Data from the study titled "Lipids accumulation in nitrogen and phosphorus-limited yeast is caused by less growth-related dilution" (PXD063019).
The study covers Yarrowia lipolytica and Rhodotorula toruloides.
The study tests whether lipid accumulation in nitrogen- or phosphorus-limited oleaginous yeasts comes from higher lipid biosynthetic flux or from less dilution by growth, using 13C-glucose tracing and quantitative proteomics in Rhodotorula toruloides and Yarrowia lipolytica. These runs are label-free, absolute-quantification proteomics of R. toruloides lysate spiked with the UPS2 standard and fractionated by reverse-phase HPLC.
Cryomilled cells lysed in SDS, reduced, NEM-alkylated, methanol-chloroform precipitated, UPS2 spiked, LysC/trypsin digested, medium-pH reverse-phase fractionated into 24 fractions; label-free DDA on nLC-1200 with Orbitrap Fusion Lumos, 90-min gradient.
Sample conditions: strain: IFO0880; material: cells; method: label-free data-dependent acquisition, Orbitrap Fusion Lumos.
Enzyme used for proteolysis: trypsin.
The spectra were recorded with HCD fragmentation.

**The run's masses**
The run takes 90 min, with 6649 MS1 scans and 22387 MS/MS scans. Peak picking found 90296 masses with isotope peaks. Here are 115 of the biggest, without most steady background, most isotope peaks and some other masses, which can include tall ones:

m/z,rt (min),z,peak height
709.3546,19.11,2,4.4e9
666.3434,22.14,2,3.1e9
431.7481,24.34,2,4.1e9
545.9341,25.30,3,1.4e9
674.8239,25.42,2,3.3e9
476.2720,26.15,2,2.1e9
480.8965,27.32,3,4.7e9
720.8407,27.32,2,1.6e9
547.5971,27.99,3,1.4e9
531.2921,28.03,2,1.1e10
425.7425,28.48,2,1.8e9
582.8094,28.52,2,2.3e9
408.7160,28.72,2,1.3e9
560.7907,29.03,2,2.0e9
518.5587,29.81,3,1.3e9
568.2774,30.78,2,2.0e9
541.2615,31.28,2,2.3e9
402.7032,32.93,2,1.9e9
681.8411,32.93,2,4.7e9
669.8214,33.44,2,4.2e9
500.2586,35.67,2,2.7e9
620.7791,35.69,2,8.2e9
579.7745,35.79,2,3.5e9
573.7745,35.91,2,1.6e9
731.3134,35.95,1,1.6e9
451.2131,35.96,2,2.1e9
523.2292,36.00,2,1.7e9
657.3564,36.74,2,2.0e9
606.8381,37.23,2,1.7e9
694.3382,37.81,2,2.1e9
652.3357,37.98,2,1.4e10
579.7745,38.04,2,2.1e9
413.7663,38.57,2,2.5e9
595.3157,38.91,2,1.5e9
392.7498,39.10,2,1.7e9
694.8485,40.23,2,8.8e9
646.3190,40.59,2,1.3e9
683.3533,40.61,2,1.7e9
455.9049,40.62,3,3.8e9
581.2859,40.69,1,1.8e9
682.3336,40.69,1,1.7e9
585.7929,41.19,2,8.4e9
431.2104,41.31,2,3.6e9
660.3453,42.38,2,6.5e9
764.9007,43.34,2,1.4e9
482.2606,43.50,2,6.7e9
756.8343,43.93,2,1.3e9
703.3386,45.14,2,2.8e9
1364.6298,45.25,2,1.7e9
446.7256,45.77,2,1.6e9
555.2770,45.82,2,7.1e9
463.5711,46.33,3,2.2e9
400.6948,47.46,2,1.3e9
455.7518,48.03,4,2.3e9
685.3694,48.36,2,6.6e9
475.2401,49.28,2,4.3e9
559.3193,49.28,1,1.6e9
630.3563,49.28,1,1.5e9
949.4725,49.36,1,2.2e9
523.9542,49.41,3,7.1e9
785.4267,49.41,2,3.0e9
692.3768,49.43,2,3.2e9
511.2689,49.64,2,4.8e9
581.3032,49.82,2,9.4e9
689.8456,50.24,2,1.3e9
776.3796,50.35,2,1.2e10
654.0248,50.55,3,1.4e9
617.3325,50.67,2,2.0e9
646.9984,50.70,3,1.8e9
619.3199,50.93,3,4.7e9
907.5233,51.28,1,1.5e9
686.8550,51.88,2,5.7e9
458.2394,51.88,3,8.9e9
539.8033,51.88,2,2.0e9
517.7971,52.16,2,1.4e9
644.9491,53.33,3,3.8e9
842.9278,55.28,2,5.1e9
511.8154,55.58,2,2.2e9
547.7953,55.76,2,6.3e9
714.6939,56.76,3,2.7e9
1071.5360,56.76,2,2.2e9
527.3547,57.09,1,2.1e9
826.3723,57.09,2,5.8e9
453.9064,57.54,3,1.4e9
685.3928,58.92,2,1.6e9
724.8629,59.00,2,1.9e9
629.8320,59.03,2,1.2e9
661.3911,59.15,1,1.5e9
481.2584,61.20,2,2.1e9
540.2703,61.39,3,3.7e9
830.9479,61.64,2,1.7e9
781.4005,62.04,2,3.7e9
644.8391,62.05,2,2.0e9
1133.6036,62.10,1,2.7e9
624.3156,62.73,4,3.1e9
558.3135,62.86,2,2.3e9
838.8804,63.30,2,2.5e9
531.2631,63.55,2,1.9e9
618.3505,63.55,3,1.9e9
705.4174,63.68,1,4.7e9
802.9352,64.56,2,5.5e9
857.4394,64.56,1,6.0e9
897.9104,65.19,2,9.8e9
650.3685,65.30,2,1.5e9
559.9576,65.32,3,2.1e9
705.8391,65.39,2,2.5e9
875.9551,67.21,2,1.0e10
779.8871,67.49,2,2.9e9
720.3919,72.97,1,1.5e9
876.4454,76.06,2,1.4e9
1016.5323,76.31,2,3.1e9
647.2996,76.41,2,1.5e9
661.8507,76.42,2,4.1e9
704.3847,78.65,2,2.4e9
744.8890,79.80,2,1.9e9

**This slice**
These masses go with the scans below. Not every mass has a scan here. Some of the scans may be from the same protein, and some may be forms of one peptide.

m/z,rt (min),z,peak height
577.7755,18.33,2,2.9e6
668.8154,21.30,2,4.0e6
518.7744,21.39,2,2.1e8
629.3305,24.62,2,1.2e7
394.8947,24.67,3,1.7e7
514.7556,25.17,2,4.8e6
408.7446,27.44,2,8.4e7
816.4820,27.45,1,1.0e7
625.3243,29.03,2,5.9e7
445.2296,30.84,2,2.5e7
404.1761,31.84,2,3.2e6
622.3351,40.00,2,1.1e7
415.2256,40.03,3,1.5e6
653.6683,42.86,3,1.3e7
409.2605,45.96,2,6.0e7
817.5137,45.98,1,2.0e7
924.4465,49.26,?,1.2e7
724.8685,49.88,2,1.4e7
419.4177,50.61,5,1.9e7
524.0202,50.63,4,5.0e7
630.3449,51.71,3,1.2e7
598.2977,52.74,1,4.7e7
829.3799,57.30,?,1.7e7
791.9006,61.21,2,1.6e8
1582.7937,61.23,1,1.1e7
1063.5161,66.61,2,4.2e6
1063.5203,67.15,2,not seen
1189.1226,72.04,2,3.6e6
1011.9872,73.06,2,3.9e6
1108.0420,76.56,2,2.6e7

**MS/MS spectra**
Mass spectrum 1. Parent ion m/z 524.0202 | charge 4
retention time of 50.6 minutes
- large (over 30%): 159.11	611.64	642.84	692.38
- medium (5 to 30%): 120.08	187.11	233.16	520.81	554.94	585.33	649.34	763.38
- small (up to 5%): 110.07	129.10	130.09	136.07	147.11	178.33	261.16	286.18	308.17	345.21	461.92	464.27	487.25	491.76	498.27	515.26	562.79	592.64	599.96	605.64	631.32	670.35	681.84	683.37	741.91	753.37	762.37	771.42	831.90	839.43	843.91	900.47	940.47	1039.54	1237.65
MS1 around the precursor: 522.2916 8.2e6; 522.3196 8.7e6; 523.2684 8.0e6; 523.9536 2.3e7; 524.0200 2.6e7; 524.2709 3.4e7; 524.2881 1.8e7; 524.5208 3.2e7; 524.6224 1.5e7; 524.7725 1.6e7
ID: FLGLHYTHETRPFPSYK - firm
Source protein: Galactokinase (AAT19DRAFT_13990, A0A2T0AAD8)
Peak assignments: 110.07: immonium H, 120.08: immonium F, 129.10: y1-H2O, 130.09: y1-NH3, 136.07: immonium Y, 147.11: y1, 233.16: a2, 261.16: b2, 308.17: internal GLH, 487.25: y16++++, 498.27: y8++, 515.26: internal LHYT, 554.94: y13+++, 562.79: y9++, 592.64: y14+++, 611.64: y15+++, 631.32: y10++, 649.34: y16+++, 681.84: y11++, 763.38: y12++, 831.90: y13++

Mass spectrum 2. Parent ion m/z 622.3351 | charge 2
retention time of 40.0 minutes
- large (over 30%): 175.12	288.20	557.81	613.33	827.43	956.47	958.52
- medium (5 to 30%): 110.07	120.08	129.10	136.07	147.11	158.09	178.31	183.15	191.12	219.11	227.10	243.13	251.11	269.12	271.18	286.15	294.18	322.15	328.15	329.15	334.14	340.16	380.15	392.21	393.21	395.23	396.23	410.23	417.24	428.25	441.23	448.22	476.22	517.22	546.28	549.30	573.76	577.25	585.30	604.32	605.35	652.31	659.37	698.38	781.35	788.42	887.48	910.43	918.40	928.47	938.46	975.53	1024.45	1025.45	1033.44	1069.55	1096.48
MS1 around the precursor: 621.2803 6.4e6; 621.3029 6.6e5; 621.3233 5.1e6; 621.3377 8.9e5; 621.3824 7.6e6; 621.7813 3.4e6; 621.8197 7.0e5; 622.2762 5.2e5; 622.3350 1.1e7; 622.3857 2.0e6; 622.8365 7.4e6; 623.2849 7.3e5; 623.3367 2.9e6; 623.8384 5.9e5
ID: ERAVELEELR - firm
Source protein: RHTO0S10e05688g1_1 (RHTO0S_10e05688g, A0A061B6Z9)
Peak assignments: 158.09: y1-NH3, 175.12: y1, 243.13: internal EL, 269.12: b2-NH3, 271.18: y2-NH3, 286.15: b2, 288.20: y2, 340.16: b3-NH3, 417.24: y3, 546.28: y4, 549.30: y9-NH3++, 557.81: y9++, 585.30: b5, 613.33: precursor-H2O++, 659.37: y5, 698.38: b6, 788.42: y6, 827.43: b7, 887.48: y7, 928.47: a8, 938.46: b8-H2O, 956.47: b8, 958.52: y8, 1069.55: b9

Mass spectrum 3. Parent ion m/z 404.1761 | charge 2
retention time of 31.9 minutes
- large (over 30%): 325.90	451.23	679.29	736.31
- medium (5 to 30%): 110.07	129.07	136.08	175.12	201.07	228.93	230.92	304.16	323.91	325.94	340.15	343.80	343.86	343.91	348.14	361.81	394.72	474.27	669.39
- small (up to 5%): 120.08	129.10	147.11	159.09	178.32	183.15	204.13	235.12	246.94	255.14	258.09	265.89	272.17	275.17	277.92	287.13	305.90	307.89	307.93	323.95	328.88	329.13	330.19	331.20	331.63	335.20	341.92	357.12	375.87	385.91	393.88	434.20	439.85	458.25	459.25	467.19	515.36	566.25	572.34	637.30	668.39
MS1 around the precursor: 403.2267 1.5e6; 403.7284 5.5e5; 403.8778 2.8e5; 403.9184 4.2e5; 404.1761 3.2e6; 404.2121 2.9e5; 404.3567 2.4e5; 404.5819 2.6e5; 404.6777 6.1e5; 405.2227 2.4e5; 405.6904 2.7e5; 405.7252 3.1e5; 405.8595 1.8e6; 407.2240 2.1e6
ID: not identified

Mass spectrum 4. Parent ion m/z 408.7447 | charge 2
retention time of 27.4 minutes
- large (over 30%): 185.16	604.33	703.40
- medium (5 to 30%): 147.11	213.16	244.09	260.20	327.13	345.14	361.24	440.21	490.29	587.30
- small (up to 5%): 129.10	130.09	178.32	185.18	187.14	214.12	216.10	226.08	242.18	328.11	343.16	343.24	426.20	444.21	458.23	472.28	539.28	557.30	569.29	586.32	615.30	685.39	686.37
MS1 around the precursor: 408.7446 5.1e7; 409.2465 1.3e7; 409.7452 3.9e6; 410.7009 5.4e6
ID: LVNETLK - firm
Source protein: BolA-like protein-domain containing protein (FGENESH: predicted gene_7.526, A0A0K3CII8)
Peak assignments: 129.10: y1-H2O, 130.09: y1-NH3, 147.11: y1, 185.16: a2, 213.16: b2, 214.12: internal VN, 216.10: internal NE-CO, 226.08: internal NE-H2O, 242.18: y2-H2O, 244.09: internal NE, 260.20: y2, 327.13: internal NET-H2O, 343.16: internal VNE, 343.24: y3-H2O, 345.14: internal NET, 361.24: y3, 444.21: internal VNET, 458.23: internal NETL, 472.28: y4-H2O, 490.29: y4, 539.28: b5-H2O, 557.30: b5, 586.32: y5-H2O, 587.30: y5-NH3, 604.33: y5, 685.39: y6-H2O, 686.37: y6-NH3, 703.40: y6

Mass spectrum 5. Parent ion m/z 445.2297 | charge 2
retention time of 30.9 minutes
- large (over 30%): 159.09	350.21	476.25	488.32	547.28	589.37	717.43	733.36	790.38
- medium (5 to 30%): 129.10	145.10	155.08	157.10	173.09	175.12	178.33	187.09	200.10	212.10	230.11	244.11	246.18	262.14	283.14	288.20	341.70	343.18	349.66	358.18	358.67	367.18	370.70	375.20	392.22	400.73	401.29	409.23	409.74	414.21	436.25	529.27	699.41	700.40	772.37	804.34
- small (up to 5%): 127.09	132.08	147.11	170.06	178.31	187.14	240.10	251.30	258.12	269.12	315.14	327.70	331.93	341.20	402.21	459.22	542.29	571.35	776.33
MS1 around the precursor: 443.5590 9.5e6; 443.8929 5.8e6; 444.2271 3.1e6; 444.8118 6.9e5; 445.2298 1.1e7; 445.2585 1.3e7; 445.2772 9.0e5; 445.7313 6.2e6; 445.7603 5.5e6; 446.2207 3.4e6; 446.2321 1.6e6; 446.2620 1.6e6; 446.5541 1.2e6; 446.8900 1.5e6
ID: VGWATAER - firm
Source protein: BY PROTMAP: gi|472585057|gb|EMS22623.1| bet3 family protein [Rhodosporidium toruloides NP11] gi|647403378|emb|CDR49506.1| RHTO0S27e01112g1_1 [Rhodosporidium toruloides] (FGENESH: predicted gene_6.54, A0A0K3CJD0)
Peak assignments: 129.10: a2, 157.10: b2, 159.09: immonium W, 175.12: y1, 230.11: y4-NH3++, 244.11: internal GW, 258.12: internal WA, 343.18: b3, 358.67: y6-NH3++, 367.18: y6++, 375.20: y3, 414.21: b4, 459.22: y4-NH3, 476.25: y4, 529.27: y5-H2O, 547.28: y5, 733.36: y6, 772.37: y7-H2O, 790.38: y7
Likely co-fragmented peptide: ATQTSLLR [z=2] - 173.09: b2, 288.20: y2, 401.29: y3, 488.32: y4, 589.37: y5, 717.43: y6

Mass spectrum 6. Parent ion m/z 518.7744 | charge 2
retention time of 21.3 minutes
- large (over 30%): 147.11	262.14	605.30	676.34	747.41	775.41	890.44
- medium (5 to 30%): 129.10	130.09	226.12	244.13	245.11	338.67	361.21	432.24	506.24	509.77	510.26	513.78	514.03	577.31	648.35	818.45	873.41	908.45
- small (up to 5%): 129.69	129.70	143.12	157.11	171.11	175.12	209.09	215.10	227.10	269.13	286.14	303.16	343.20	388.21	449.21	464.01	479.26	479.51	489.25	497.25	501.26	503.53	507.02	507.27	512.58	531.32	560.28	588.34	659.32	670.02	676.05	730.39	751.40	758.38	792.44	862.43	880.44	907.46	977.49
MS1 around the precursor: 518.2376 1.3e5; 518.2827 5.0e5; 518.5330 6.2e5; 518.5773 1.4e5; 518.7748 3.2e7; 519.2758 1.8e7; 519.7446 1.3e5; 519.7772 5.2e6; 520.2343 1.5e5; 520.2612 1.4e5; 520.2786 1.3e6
ID: REYGVAVDK - firm
Source protein: Galactokinase (AAT19DRAFT_13990, A0A2T0AAD8)
Peak assignments: 129.10: y1-H2O, 130.09: y1-NH3, 143.12: internal VA-CO, 147.11: y1, 171.11: internal VA, 215.10: internal VD, 244.13: y2-H2O, 245.11: y2-NH3, 262.14: y2, 269.13: b2-NH3, 303.16: b5++, 338.67: b6++, 343.20: y3-H2O, 361.21: y3, 388.21: b7++, 432.24: y4, 449.21: b3, 506.24: b4, 509.77: precursor-H2O++, 510.26: precursor-NH3++, 531.32: y5, 577.31: a5, 588.34: y6, 605.30: b5, 648.35: a6, 659.32: b6-NH3, 676.34: b6, 747.41: a7, 751.40: y7, 758.38: b7-NH3, 775.41: b7, 862.43: y8-H2O, 873.41: b8-NH3, 880.44: y8, 890.44: b8

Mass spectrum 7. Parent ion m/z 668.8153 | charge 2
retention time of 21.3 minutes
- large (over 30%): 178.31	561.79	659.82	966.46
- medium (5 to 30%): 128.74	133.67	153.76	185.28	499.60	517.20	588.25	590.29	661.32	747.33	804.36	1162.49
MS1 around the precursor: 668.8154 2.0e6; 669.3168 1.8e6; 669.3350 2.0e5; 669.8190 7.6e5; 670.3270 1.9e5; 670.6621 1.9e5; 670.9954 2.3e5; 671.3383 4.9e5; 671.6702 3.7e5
ID: (+42.01)-GDRYAAAGPSSSR - good
Source protein: FHA domain-containing protein (AAT19DRAFT_10781, A0A2S9ZY03)
Peak assignments: 517.20: b4-NH3, 561.79: y11++, 588.25: b5-NH3, 590.29: y6, 659.82: precursor-H2O++, 661.32: y7, 747.33: b7, 804.36: b8, 966.46: y10, 1162.49: b12

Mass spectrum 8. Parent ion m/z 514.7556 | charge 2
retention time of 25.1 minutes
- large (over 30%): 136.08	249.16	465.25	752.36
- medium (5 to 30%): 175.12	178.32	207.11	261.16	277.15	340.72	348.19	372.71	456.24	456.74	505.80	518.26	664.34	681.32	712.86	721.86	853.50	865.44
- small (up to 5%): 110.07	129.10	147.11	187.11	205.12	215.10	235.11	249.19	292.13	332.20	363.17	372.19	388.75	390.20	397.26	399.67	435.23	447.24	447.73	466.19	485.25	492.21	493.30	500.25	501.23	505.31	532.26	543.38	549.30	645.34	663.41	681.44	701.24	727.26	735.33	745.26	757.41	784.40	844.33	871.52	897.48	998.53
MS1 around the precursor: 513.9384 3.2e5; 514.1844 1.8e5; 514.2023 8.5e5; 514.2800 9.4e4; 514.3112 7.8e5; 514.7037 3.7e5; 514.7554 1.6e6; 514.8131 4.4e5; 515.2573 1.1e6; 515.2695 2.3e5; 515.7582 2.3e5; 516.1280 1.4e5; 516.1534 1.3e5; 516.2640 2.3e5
ID: YLAYQENK - firm
Source protein: Cytochrome c oxidase subunit 9, mitochondrial (FGENESH: predicted gene_16.163, A0A0K3CVF5)
Peak assignments: 129.10: y1-H2O, 136.08: immonium Y, 147.11: y1, 207.11: internal AY-CO, 235.11: internal AY, 249.16: a2, 261.16: y2, 277.15: b2, 292.13: internal YQ, 348.19: b3, 363.17: internal AYQ, 372.19: y3-H2O, 390.20: y3, 500.25: y4-H2O, 501.23: y4-NH3, 518.26: y4, 681.32: y5, 735.33: y6-NH3, 752.36: y6, 865.44: y7

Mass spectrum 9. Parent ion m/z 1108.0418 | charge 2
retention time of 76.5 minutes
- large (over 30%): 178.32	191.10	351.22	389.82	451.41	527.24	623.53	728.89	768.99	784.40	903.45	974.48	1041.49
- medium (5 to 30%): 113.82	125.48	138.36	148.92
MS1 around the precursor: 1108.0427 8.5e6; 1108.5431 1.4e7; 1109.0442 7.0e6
ID: VAEPMEIEAASIAPTGESVAATA - tentative
Source protein: FGENESH: predicted gene_9.344 protein (FGENESH: predicted gene_9.344, A0A0K3CKB7), if the peptide is right
Peak assignments: 191.10: y2, 903.45: y10, 974.48: y11, 1041.49: b10

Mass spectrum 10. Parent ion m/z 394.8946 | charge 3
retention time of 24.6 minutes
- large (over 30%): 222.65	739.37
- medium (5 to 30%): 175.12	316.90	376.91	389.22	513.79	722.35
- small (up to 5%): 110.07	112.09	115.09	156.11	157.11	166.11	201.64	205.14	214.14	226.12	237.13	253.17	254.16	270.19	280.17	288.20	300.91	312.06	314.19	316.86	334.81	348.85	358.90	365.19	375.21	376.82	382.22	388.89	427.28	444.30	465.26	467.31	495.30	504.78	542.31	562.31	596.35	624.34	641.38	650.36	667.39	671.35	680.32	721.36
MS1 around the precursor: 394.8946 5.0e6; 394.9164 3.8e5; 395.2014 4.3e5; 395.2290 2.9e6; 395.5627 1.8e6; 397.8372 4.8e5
ID: RPQLEDLRR - firm
Source protein: Uncharacterized protein (FGENESH: predicted gene_7.122, A0A0K3CKZ6)
Peak assignments: 112.09: immonium R-NH3, 157.11: y1-H2O, 166.11: y2++, 175.12: y1, 214.14: y3-NH3++, 222.65: y3++, 226.12: internal PQ, 237.13: b2-NH3, 254.16: b2, 270.19: internal LR, 280.17: y4++, 314.19: y2-NH3, 365.19: b3-NH3, 382.22: b3, 388.89: precursor-H2O+++, 389.22: precursor-NH3+++, 427.28: y3-NH3, 444.30: y3, 465.26: y7++, 467.31: a4, 495.30: b4, 504.78: b8++, 513.79: y8++, 542.31: y4-NH3, 596.35: a5, 624.34: b5, 671.35: y5-NH3, 721.36: b6-H2O, 722.35: b6-NH3, 739.37: b6

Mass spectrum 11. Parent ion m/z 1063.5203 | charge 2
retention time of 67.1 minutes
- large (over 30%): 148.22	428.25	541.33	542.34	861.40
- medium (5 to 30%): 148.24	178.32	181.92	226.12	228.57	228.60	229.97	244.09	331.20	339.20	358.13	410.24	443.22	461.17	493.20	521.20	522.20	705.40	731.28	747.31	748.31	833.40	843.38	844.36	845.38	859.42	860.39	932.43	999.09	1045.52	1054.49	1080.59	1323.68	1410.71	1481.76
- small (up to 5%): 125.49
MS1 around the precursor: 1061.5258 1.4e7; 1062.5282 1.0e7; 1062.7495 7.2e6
ID: AMEELAASGDAPELAELPPSK - good
Source protein: Protein-lysine N-methyltransferase EFM4 (FGENESH: predicted gene_1.300, A0A0K3C4C4)
Peak assignments: 244.09: internal GDA, 331.20: y3, 410.24: y4-H2O, 428.25: y4, 443.22: internal EELA, 461.17: b4, 541.33: y5, 1080.59: y10, 1323.68: y13, 1410.71: y14, 1481.76: y15

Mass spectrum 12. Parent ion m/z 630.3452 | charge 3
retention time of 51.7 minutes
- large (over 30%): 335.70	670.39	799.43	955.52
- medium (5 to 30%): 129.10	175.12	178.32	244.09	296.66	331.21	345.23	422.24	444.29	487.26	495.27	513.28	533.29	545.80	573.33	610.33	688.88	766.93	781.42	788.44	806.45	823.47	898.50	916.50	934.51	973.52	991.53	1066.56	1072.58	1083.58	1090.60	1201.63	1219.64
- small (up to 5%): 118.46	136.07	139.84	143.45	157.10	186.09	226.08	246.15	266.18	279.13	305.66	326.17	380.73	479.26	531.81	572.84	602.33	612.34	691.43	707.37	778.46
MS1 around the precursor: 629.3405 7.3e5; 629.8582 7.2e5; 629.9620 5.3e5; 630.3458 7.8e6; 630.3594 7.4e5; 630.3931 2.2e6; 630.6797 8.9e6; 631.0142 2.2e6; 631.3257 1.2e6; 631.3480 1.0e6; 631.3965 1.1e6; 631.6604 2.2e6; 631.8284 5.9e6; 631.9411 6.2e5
ID: ENIRPPVQGVEPEVVAR - firm
Source protein: non-specific serine/threonine protein kinase (Rt10032_c04g1979, A0A511KC91)
Peak assignments: 129.10: internal GV-CO, 157.10: internal GV, 175.12: y1, 186.09: internal QG, 226.08: b2-H2O, 244.09: b2, 246.15: y2, 296.66: b5-H2O++, 305.66: b5++, 326.17: internal VEP, 335.70: y6++, 345.23: y3, 422.24: internal PPVQ, 444.29: y4, 479.26: internal PPVQG, 487.26: b9-H2O++, 495.27: b4-H2O, 513.28: b4, 533.29: y10-H2O++, 545.80: b10++, 573.33: y5, 610.33: b5, 670.39: y6, 688.88: y13++, 707.37: b6, 766.93: y14++, 781.42: y7-H2O, 788.44: b7-H2O, 799.43: y7, 806.45: b7, 823.47: y15++, 898.50: y8, 916.50: b8-H2O, 934.51: b8, 955.52: y9, 973.52: b9-H2O, 991.53: b9, 1066.56: y10-NH3, 1072.58: b10-H2O, 1083.58: y10, 1090.60: b10, 1201.63: b11-H2O, 1219.64: b11

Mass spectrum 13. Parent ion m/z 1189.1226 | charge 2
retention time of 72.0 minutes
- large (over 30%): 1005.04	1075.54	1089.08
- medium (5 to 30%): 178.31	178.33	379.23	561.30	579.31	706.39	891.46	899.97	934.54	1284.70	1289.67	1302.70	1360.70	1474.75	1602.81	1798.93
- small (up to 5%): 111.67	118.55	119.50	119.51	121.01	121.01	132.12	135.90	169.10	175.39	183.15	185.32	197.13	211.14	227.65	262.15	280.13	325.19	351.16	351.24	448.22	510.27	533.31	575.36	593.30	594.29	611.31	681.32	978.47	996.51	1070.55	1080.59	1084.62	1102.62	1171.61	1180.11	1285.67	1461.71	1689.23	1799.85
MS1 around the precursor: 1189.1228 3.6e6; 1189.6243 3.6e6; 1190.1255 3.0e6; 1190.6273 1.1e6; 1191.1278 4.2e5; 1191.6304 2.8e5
ID: EAPAPLPVQNATIPSPLSGSSTSR - firm
Source protein: Proteophosphoglycan ppg4 (FGENESH: predicted gene_14.54, A0A0K3CNS1)
Peak assignments: 169.10: internal AP, 183.15: internal PL-CO, 211.14: internal PL, 262.15: y2, 280.13: b3-H2O, 325.19: internal PVQ, 351.16: b4-H2O, 379.23: internal PAPL, 448.22: b5-H2O, 510.27: internal PVQNA, 561.30: b6-H2O, 575.36: internal PAPLPV, 579.31: b6, 594.29: y6, 611.31: internal PVQNAT, 681.32: y7, 891.46: y9, 899.97: y18++, 1005.04: y20++, 1075.54: y11, 1089.08: y22++, 1171.61: b12-H2O, 1180.11: precursor-H2O++, 1284.70: b13-H2O, 1285.67: b13-NH3, 1289.67: y13, 1302.70: b13, 1360.70: y14, 1474.75: y15, 1602.81: y16, 1798.93: y18

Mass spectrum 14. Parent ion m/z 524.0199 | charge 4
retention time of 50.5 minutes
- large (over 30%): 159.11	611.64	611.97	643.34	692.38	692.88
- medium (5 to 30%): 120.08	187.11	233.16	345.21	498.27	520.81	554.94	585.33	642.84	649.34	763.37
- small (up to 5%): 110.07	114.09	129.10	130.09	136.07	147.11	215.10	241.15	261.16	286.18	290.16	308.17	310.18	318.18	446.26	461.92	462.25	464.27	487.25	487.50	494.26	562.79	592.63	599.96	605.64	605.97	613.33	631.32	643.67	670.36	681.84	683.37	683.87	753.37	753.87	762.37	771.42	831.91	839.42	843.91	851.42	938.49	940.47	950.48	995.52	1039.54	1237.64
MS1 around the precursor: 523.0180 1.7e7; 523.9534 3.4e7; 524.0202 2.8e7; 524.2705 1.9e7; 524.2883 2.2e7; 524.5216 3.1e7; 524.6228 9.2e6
Same precursor as scan 1 and at about the same time. Shared peaks include scan 1's y11++, y12++, y13++, y13+++, y14+++, y15+++, y16+++ and y16++++.
ID: FLGLHYTHETRPFPSYK - firm
Source protein: Galactokinase (AAT19DRAFT_13990, A0A2T0AAD8)
Peak assignments: 110.07: immonium H, 120.08: immonium F, 129.10: y1-H2O, 130.09: y1-NH3, 136.07: immonium Y, 147.11: y1, 233.16: a2, 261.16: b2, 308.17: internal GLH, 310.18: y2, 318.18: b3, 487.25: y16++++, 487.50: y16++++ 13C, 494.26: y4, 498.27: y8++, 554.94: y13+++, 562.79: y9++, 592.63: y14+++, 611.64: y15+++, 611.97: y15+++ 13C, 631.32: y10++, 649.34: y16+++, 681.84: y11++, 763.37: y12++, 831.91: y13++, 995.52: y8
Likely co-fragmented peptide: SVVDEIRPEVTPTK [z=3] - 187.11: b2, 286.18: b3, 345.21: y3, 446.26: y4, 771.42: y7

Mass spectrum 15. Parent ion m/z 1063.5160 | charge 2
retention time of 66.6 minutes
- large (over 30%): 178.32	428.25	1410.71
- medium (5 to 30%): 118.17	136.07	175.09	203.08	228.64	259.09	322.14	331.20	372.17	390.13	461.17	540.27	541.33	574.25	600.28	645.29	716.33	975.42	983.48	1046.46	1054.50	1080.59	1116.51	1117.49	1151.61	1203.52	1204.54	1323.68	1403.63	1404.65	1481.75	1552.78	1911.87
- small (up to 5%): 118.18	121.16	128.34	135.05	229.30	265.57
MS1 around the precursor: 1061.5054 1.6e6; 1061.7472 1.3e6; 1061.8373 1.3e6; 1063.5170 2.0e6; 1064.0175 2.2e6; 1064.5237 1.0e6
The same precursor as scan 11. The peaks in common include scan 11's b4, y3, y4, y5, y10, y13, y14 and y15.
ID: AMEELAASGDAPELAELPPSK - firm
Source protein: Protein-lysine N-methyltransferase EFM4 (FGENESH: predicted gene_1.300, A0A0K3C4C4)
Peak assignments: 175.09: a2, 203.08: b2, 259.09: internal EE, 331.20: y3, 372.17: internal EEL, 390.13: internal MEE, 428.25: y4, 461.17: b4, 541.33: y5, 574.25: b5, 645.29: b6, 716.33: b7, 975.42: b10, 1054.50: precursor-H2O++, 1080.59: y10, 1151.61: y11, 1323.68: y13, 1410.71: y14, 1481.75: y15, 1552.78: y16

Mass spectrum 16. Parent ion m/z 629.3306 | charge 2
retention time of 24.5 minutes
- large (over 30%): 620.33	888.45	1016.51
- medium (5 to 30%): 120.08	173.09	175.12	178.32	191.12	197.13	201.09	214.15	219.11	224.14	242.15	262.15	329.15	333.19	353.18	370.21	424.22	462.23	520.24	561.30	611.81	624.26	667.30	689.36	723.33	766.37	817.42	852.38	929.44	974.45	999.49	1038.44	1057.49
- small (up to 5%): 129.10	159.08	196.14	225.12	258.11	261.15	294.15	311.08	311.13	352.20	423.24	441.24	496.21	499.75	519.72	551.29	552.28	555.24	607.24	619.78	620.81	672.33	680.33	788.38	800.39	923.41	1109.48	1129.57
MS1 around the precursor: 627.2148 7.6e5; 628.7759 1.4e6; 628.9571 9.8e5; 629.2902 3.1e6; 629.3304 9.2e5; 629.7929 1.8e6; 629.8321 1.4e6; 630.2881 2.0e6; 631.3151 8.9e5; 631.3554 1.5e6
ID: QLQAQQVEASR - firm
Source protein: Prefoldin (FGENESH: predicted gene_1.473, A0A0K3C7F7)
Peak assignments: 159.08: internal AS, 173.09: internal EA-CO, 175.12: y1, 201.09: internal EA, 214.15: a2, 224.14: b2-H2O, 225.12: b2-NH3, 242.15: b2, 262.15: y2, 333.19: y3, 352.20: b3-H2O, 353.18: b3-NH3, 370.21: b3, 424.22: b4-NH3, 441.24: b4, 462.23: y4, 499.75: y9-H2O++, 551.29: b5-H2O, 552.28: b5-NH3, 561.30: y5, 620.33: precursor-H2O++, 620.81: precursor-NH3++, 672.33: y6-NH3, 680.33: b6-NH3, 689.36: y6, 800.39: y7-NH3, 817.42: y7, 888.45: y8, 999.49: y9-NH3, 1016.51: y9

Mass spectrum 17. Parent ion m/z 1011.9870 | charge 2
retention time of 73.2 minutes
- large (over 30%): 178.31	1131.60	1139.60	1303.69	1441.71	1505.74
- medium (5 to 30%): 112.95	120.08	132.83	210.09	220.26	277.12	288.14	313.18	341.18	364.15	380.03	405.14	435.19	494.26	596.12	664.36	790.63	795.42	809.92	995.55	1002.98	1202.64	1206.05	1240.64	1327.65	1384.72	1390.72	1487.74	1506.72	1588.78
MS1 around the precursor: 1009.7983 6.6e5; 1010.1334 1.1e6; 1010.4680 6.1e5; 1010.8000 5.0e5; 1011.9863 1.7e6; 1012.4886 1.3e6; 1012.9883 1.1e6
ID: ASFEFGGSTGSSITTVAFEK - good
Source protein: Protein-lysine N-methyltransferase EFM4 (FGENESH: predicted gene_1.300, A0A0K3C4C4)
Peak assignments: 120.08: immonium F, 288.14: b3-H2O, 364.15: internal SFE, 435.19: b4, 494.26: y4, 795.42: y7, 995.55: y9, 1002.98: precursor-H2O++, 1139.60: y11, 1240.64: y12, 1384.72: y14, 1441.71: y15, 1588.78: y16

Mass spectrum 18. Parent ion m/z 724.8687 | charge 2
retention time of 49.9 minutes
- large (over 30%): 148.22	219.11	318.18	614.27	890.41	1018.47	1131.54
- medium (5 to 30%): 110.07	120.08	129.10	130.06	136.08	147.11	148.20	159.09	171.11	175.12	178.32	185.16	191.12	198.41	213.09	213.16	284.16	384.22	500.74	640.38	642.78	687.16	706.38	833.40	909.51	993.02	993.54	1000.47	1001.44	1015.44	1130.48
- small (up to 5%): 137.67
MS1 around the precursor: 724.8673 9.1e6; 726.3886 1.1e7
ID: AFVIQGPNSTMQR - firm
Source protein: Tyrosine aminotransferase (AAT19DRAFT_16065, A0A2T0A5M2)
Peak assignments: 120.08: immonium F, 175.12: y1, 185.16: internal VI-CO, 191.12: a2, 213.16: internal VI, 219.11: b2, 318.18: b3, 500.74: y9-H2O++, 833.40: y7, 890.41: y8, 1000.47: y9-H2O, 1001.44: y9-NH3, 1018.47: y9

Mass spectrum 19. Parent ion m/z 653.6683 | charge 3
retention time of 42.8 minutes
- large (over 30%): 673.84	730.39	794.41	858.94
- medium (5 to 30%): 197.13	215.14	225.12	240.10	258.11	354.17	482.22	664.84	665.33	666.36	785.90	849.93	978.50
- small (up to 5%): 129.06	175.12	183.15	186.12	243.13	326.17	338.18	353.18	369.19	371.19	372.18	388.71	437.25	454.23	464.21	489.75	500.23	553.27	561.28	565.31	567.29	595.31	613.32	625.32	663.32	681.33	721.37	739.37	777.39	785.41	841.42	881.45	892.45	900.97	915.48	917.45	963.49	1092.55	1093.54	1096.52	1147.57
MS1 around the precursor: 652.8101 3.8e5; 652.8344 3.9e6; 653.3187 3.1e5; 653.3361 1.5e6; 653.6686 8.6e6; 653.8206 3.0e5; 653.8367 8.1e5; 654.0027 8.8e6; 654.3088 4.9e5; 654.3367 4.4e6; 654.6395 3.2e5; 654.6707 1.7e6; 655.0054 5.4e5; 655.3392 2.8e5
ID: EIEQLPRDPSQTQVYR - firm
Source protein: Prefoldin (FGENESH: predicted gene_1.473, A0A0K3C7F7)
Peak assignments: 175.12: y1, 215.14: a2, 225.12: b2-H2O, 240.10: internal EQ-H2O, 243.13: b2, 258.11: internal EQ, 338.18: y2, 353.18: internal IEQ-H2O, 354.17: b3-H2O, 369.19: internal PRD, 371.19: internal IEQ, 372.18: b3, 388.71: y6-H2O++, 437.25: y3, 482.22: b4-H2O, 489.75: y8++, 500.23: b4, 553.27: internal PRDPS, 565.31: y4, 595.31: b5-H2O, 613.32: b5, 625.32: y10++, 664.84: y11-H2O++, 665.33: y11-NH3++, 666.36: y5, 673.84: y11++, 681.33: internal PRDPSQ, 721.37: y12-H2O++, 730.39: y12++, 777.39: y6-NH3, 785.41: y13-H2O++, 785.90: y13-NH3++, 794.41: y6, 849.93: y14-H2O++, 858.94: y14++, 881.45: y7, 915.48: y15++, 963.49: b8-H2O, 978.50: y8, 1147.57: b10-H2O

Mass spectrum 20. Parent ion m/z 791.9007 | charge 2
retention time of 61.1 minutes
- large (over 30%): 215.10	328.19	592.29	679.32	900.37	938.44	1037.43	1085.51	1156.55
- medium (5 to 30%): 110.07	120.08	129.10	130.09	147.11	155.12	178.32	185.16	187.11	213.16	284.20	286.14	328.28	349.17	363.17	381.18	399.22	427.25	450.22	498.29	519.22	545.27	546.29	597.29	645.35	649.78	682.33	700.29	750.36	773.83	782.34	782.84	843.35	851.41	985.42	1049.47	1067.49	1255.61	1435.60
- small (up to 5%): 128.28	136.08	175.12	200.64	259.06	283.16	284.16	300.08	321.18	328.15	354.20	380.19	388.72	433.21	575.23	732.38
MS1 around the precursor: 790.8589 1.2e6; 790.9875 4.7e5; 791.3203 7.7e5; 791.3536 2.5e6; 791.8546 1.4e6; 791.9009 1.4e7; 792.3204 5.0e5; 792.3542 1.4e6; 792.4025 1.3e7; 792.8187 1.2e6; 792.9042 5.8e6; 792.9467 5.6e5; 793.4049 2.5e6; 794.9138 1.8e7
ID: DVLVAFSTASPSSSSK - firm
Source protein: Galactokinase (AAT19DRAFT_13990, A0A2T0AAD8)
Peak assignments: 120.08: immonium F, 129.10: y1-H2O, 130.09: y1-NH3, 147.11: y1, 185.16: internal VL-CO, 187.11: a2, 213.16: internal VL, 215.10: b2, 284.20: internal LVA, 321.18: y3, 328.19: b3, 427.25: b4, 498.29: b5, 592.29: y6, 645.35: b6, 679.32: y7, 732.38: b7, 750.36: y8, 851.41: y9, 938.44: y10, 1067.49: y11-H2O, 1085.51: y11, 1156.55: y12, 1255.61: y13

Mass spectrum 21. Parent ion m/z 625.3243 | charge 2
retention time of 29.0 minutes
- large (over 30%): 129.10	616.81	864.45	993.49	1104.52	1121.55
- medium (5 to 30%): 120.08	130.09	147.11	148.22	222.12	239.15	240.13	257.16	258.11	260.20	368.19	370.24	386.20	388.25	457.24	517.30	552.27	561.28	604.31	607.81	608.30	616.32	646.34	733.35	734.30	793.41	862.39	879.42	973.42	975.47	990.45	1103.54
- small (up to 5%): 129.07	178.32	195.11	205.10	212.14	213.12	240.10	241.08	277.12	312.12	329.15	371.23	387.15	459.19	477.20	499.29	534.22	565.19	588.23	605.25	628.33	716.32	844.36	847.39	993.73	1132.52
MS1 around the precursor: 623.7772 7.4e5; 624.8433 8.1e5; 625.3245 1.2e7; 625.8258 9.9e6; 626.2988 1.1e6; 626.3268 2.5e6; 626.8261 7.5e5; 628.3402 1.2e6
ID: KQEAFEEQLK - firm
Source protein: Peptidyl-tRNA hydrolase, PTH1 family (Rt10032_c05g2210, A0A511KCU1)
Peak assignments: 120.08: immonium F, 129.10: y1-H2O, 130.09: y1-NH3, 147.11: y1, 239.15: b2-H2O, 240.10: internal QE-H2O, 240.13: b2-NH3, 257.16: b2, 258.11: internal QE, 260.20: y2, 277.12: internal FE, 329.15: internal QEA, 368.19: b3-H2O, 370.24: y3-H2O, 371.23: y3-NH3, 386.20: b3, 387.15: internal EEQ, 388.25: y3, 457.24: b4, 477.20: internal EAFE, 499.29: y4-H2O, 517.30: y4, 534.22: internal FEEQ, 552.27: b9++, 561.28: y9++, 604.31: b5, 616.32: precursor-H2O++, 616.81: precursor-NH3++, 628.33: y5-H2O, 646.34: y5, 733.35: b6, 793.41: y6, 862.39: b7, 864.45: y7, 973.42: b8-NH3, 975.47: y8-H2O, 990.45: b8, 993.49: y8, 1103.54: b9, 1104.52: y9-NH3, 1121.55: y9

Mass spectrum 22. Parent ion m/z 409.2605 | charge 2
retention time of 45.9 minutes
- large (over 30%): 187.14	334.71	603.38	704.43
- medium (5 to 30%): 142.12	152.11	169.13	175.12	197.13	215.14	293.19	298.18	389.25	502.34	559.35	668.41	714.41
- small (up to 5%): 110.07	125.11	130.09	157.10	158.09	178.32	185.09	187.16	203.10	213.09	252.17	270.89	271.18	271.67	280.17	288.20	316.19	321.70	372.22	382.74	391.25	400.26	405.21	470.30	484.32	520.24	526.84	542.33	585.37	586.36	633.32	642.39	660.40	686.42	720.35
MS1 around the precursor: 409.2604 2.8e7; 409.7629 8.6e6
ID: LTTLTLR - firm
Source protein: Prefoldin (FGENESH: predicted gene_1.473, A0A0K3C7F7)
Peak assignments: 158.09: y1-NH3, 175.12: y1, 185.09: internal TT-H2O, 187.14: a2, 197.13: b2-H2O, 203.10: internal TT, 215.14: b2, 271.18: y2-NH3, 288.20: y2, 293.19: y5-H2O++, 298.18: b3-H2O, 316.19: b3, 372.22: y3-NH3, 389.25: y3, 400.26: precursor-H2O++, 484.32: y4-H2O, 502.34: y4, 585.37: y5-H2O, 586.36: y5-NH3, 603.38: y5, 686.42: y6-H2O, 704.43: y6

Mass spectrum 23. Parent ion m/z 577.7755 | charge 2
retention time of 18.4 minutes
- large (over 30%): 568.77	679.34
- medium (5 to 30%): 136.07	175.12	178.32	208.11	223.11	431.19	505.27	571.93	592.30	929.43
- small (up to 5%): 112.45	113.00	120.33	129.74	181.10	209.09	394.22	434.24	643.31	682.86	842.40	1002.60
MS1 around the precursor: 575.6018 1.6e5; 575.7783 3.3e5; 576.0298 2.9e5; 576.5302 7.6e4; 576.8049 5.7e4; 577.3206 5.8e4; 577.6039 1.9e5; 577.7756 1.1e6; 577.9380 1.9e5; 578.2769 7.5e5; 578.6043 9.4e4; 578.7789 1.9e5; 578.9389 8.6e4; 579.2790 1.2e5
ID: QPSYSSATSAR - firm
Source protein: Autophagy protein 5 (FGENESH: predicted gene_12.75, A0A0K3CK27)
Peak assignments: 136.07: immonium Y, 175.12: y1, 208.11: b2-H2O, 209.09: b2-NH3, 434.24: y4, 505.27: y5, 568.77: precursor-H2O++, 592.30: y6, 679.34: y7, 842.40: y8, 929.43: y9

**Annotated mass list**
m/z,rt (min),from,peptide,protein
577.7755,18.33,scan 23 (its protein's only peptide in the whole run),QPSYSSATSAR,Autophagy protein 5 (A0A0K3CK27) (rests on one peptide)
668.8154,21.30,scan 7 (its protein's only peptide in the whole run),(+42.01)-GDRYAAAGPSSSR,FHA domain-containing protein (A0A2S9ZY03) (rests on one peptide)
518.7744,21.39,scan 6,REYGVAVDK,Galactokinase (A0A2T0AAD8)
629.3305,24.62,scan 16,QLQAQQVEASR,Prefoldin (A0A0K3C7F7)
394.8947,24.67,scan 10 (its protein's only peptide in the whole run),RPQLEDLRR,Uncharacterized protein (A0A0K3CKZ6) (rests on one peptide)
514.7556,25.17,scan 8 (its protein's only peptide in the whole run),YLAYQENK,"Cytochrome c oxidase subunit 9, mitochondrial (A0A0K3CVF5) (rests on one peptide)"
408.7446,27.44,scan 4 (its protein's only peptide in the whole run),LVNETLK,BolA-like protein-domain containing protein (A0A0K3CII8) (rests on one peptide)
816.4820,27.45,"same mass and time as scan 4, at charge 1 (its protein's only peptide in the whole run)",LVNETLK,BolA-like protein-domain containing protein (A0A0K3CII8) (rests on one peptide)
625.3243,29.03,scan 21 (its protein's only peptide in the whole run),KQEAFEEQLK,"Peptidyl-tRNA hydrolase, PTH1 family (A0A511KCU1) (rests on one peptide)"
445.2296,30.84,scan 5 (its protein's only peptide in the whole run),VGWATAER,BY PROTMAP: gi|472585057|gb|EMS22623.1| bet3 family protein [Rhodosporidium toruloides NP11] gi|647403378|emb|CDR49506.1| RHTO0S27e01112g1_1 [Rhodosporidium toruloides] (A0A0K3CJD0) (rests on one peptide)
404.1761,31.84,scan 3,no label,-
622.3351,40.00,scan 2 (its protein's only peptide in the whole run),ERAVELEELR,RHTO0S10e05688g1_1 (A0A061B6Z9) (rests on one peptide)
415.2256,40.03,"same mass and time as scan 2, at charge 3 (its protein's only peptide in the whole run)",ERAVELEELR,RHTO0S10e05688g1_1 (A0A061B6Z9) (rests on one peptide)
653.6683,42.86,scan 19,EIEQLPRDPSQTQVYR,Prefoldin (A0A0K3C7F7)
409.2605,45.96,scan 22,LTTLTLR,Prefoldin (A0A0K3C7F7)
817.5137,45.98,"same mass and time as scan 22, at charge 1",LTTLTLR,Prefoldin (A0A0K3C7F7)
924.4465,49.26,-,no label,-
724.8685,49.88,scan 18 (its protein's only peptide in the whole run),AFVIQGPNSTMQR,Tyrosine aminotransferase (A0A2T0A5M2) (rests on one peptide)
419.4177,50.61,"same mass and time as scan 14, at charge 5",FLGLHYTHETRPFPSYK,Galactokinase (A0A2T0AAD8)
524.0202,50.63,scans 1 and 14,FLGLHYTHETRPFPSYK,Galactokinase (A0A2T0AAD8)
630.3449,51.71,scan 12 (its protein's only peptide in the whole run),ENIRPPVQGVEPEVVAR,non-specific serine/threonine protein kinase (A0A511KC91) (rests on one peptide)
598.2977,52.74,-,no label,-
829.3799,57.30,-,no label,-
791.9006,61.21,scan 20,DVLVAFSTASPSSSSK,Galactokinase (A0A2T0AAD8)
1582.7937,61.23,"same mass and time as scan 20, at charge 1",DVLVAFSTASPSSSSK,Galactokinase (A0A2T0AAD8)
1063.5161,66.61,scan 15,AMEELAASGDAPELAELPPSK,Protein-lysine N-methyltransferase EFM4 (A0A0K3C4C4)
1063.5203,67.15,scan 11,AMEELAASGDAPELAELPPSK,Protein-lysine N-methyltransferase EFM4 (A0A0K3C4C4)
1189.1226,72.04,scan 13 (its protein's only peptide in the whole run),EAPAPLPVQNATIPSPLSGSSTSR,Proteophosphoglycan ppg4 (A0A0K3CNS1) (rests on one peptide)
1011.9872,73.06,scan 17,ASFEFGGSTGSSITTVAFEK,Protein-lysine N-methyltransferase EFM4 (A0A0K3C4C4)
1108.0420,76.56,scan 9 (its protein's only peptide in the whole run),VAEPMEIEAASIAPTGESVAATA (uncertain),"FGENESH: predicted gene_9.344 protein (A0A0K3CKB7), if the peptide is right (rests on one peptide)"

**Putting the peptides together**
- Scans 1, 6, 14 and 20: 3 peptides of Galactokinase (AAT19DRAFT_13990, A0A2T0AAD8). These scans cover residues 72-80, 110-125 and 339-355 of its 648 residues.
- Scans 11, 15 and 17: 2 peptides of Protein-lysine N-methyltransferase EFM4 (FGENESH: predicted gene_1.300, A0A0K3C4C4). These scans cover residues 9-29 and 234-253 of its 254 residues.
- Scans 16, 19 and 22: 3 peptides of Prefoldin (FGENESH: predicted gene_1.473, A0A0K3C7F7). These scans cover residues 11-21 and 39-61 of its 122 residues.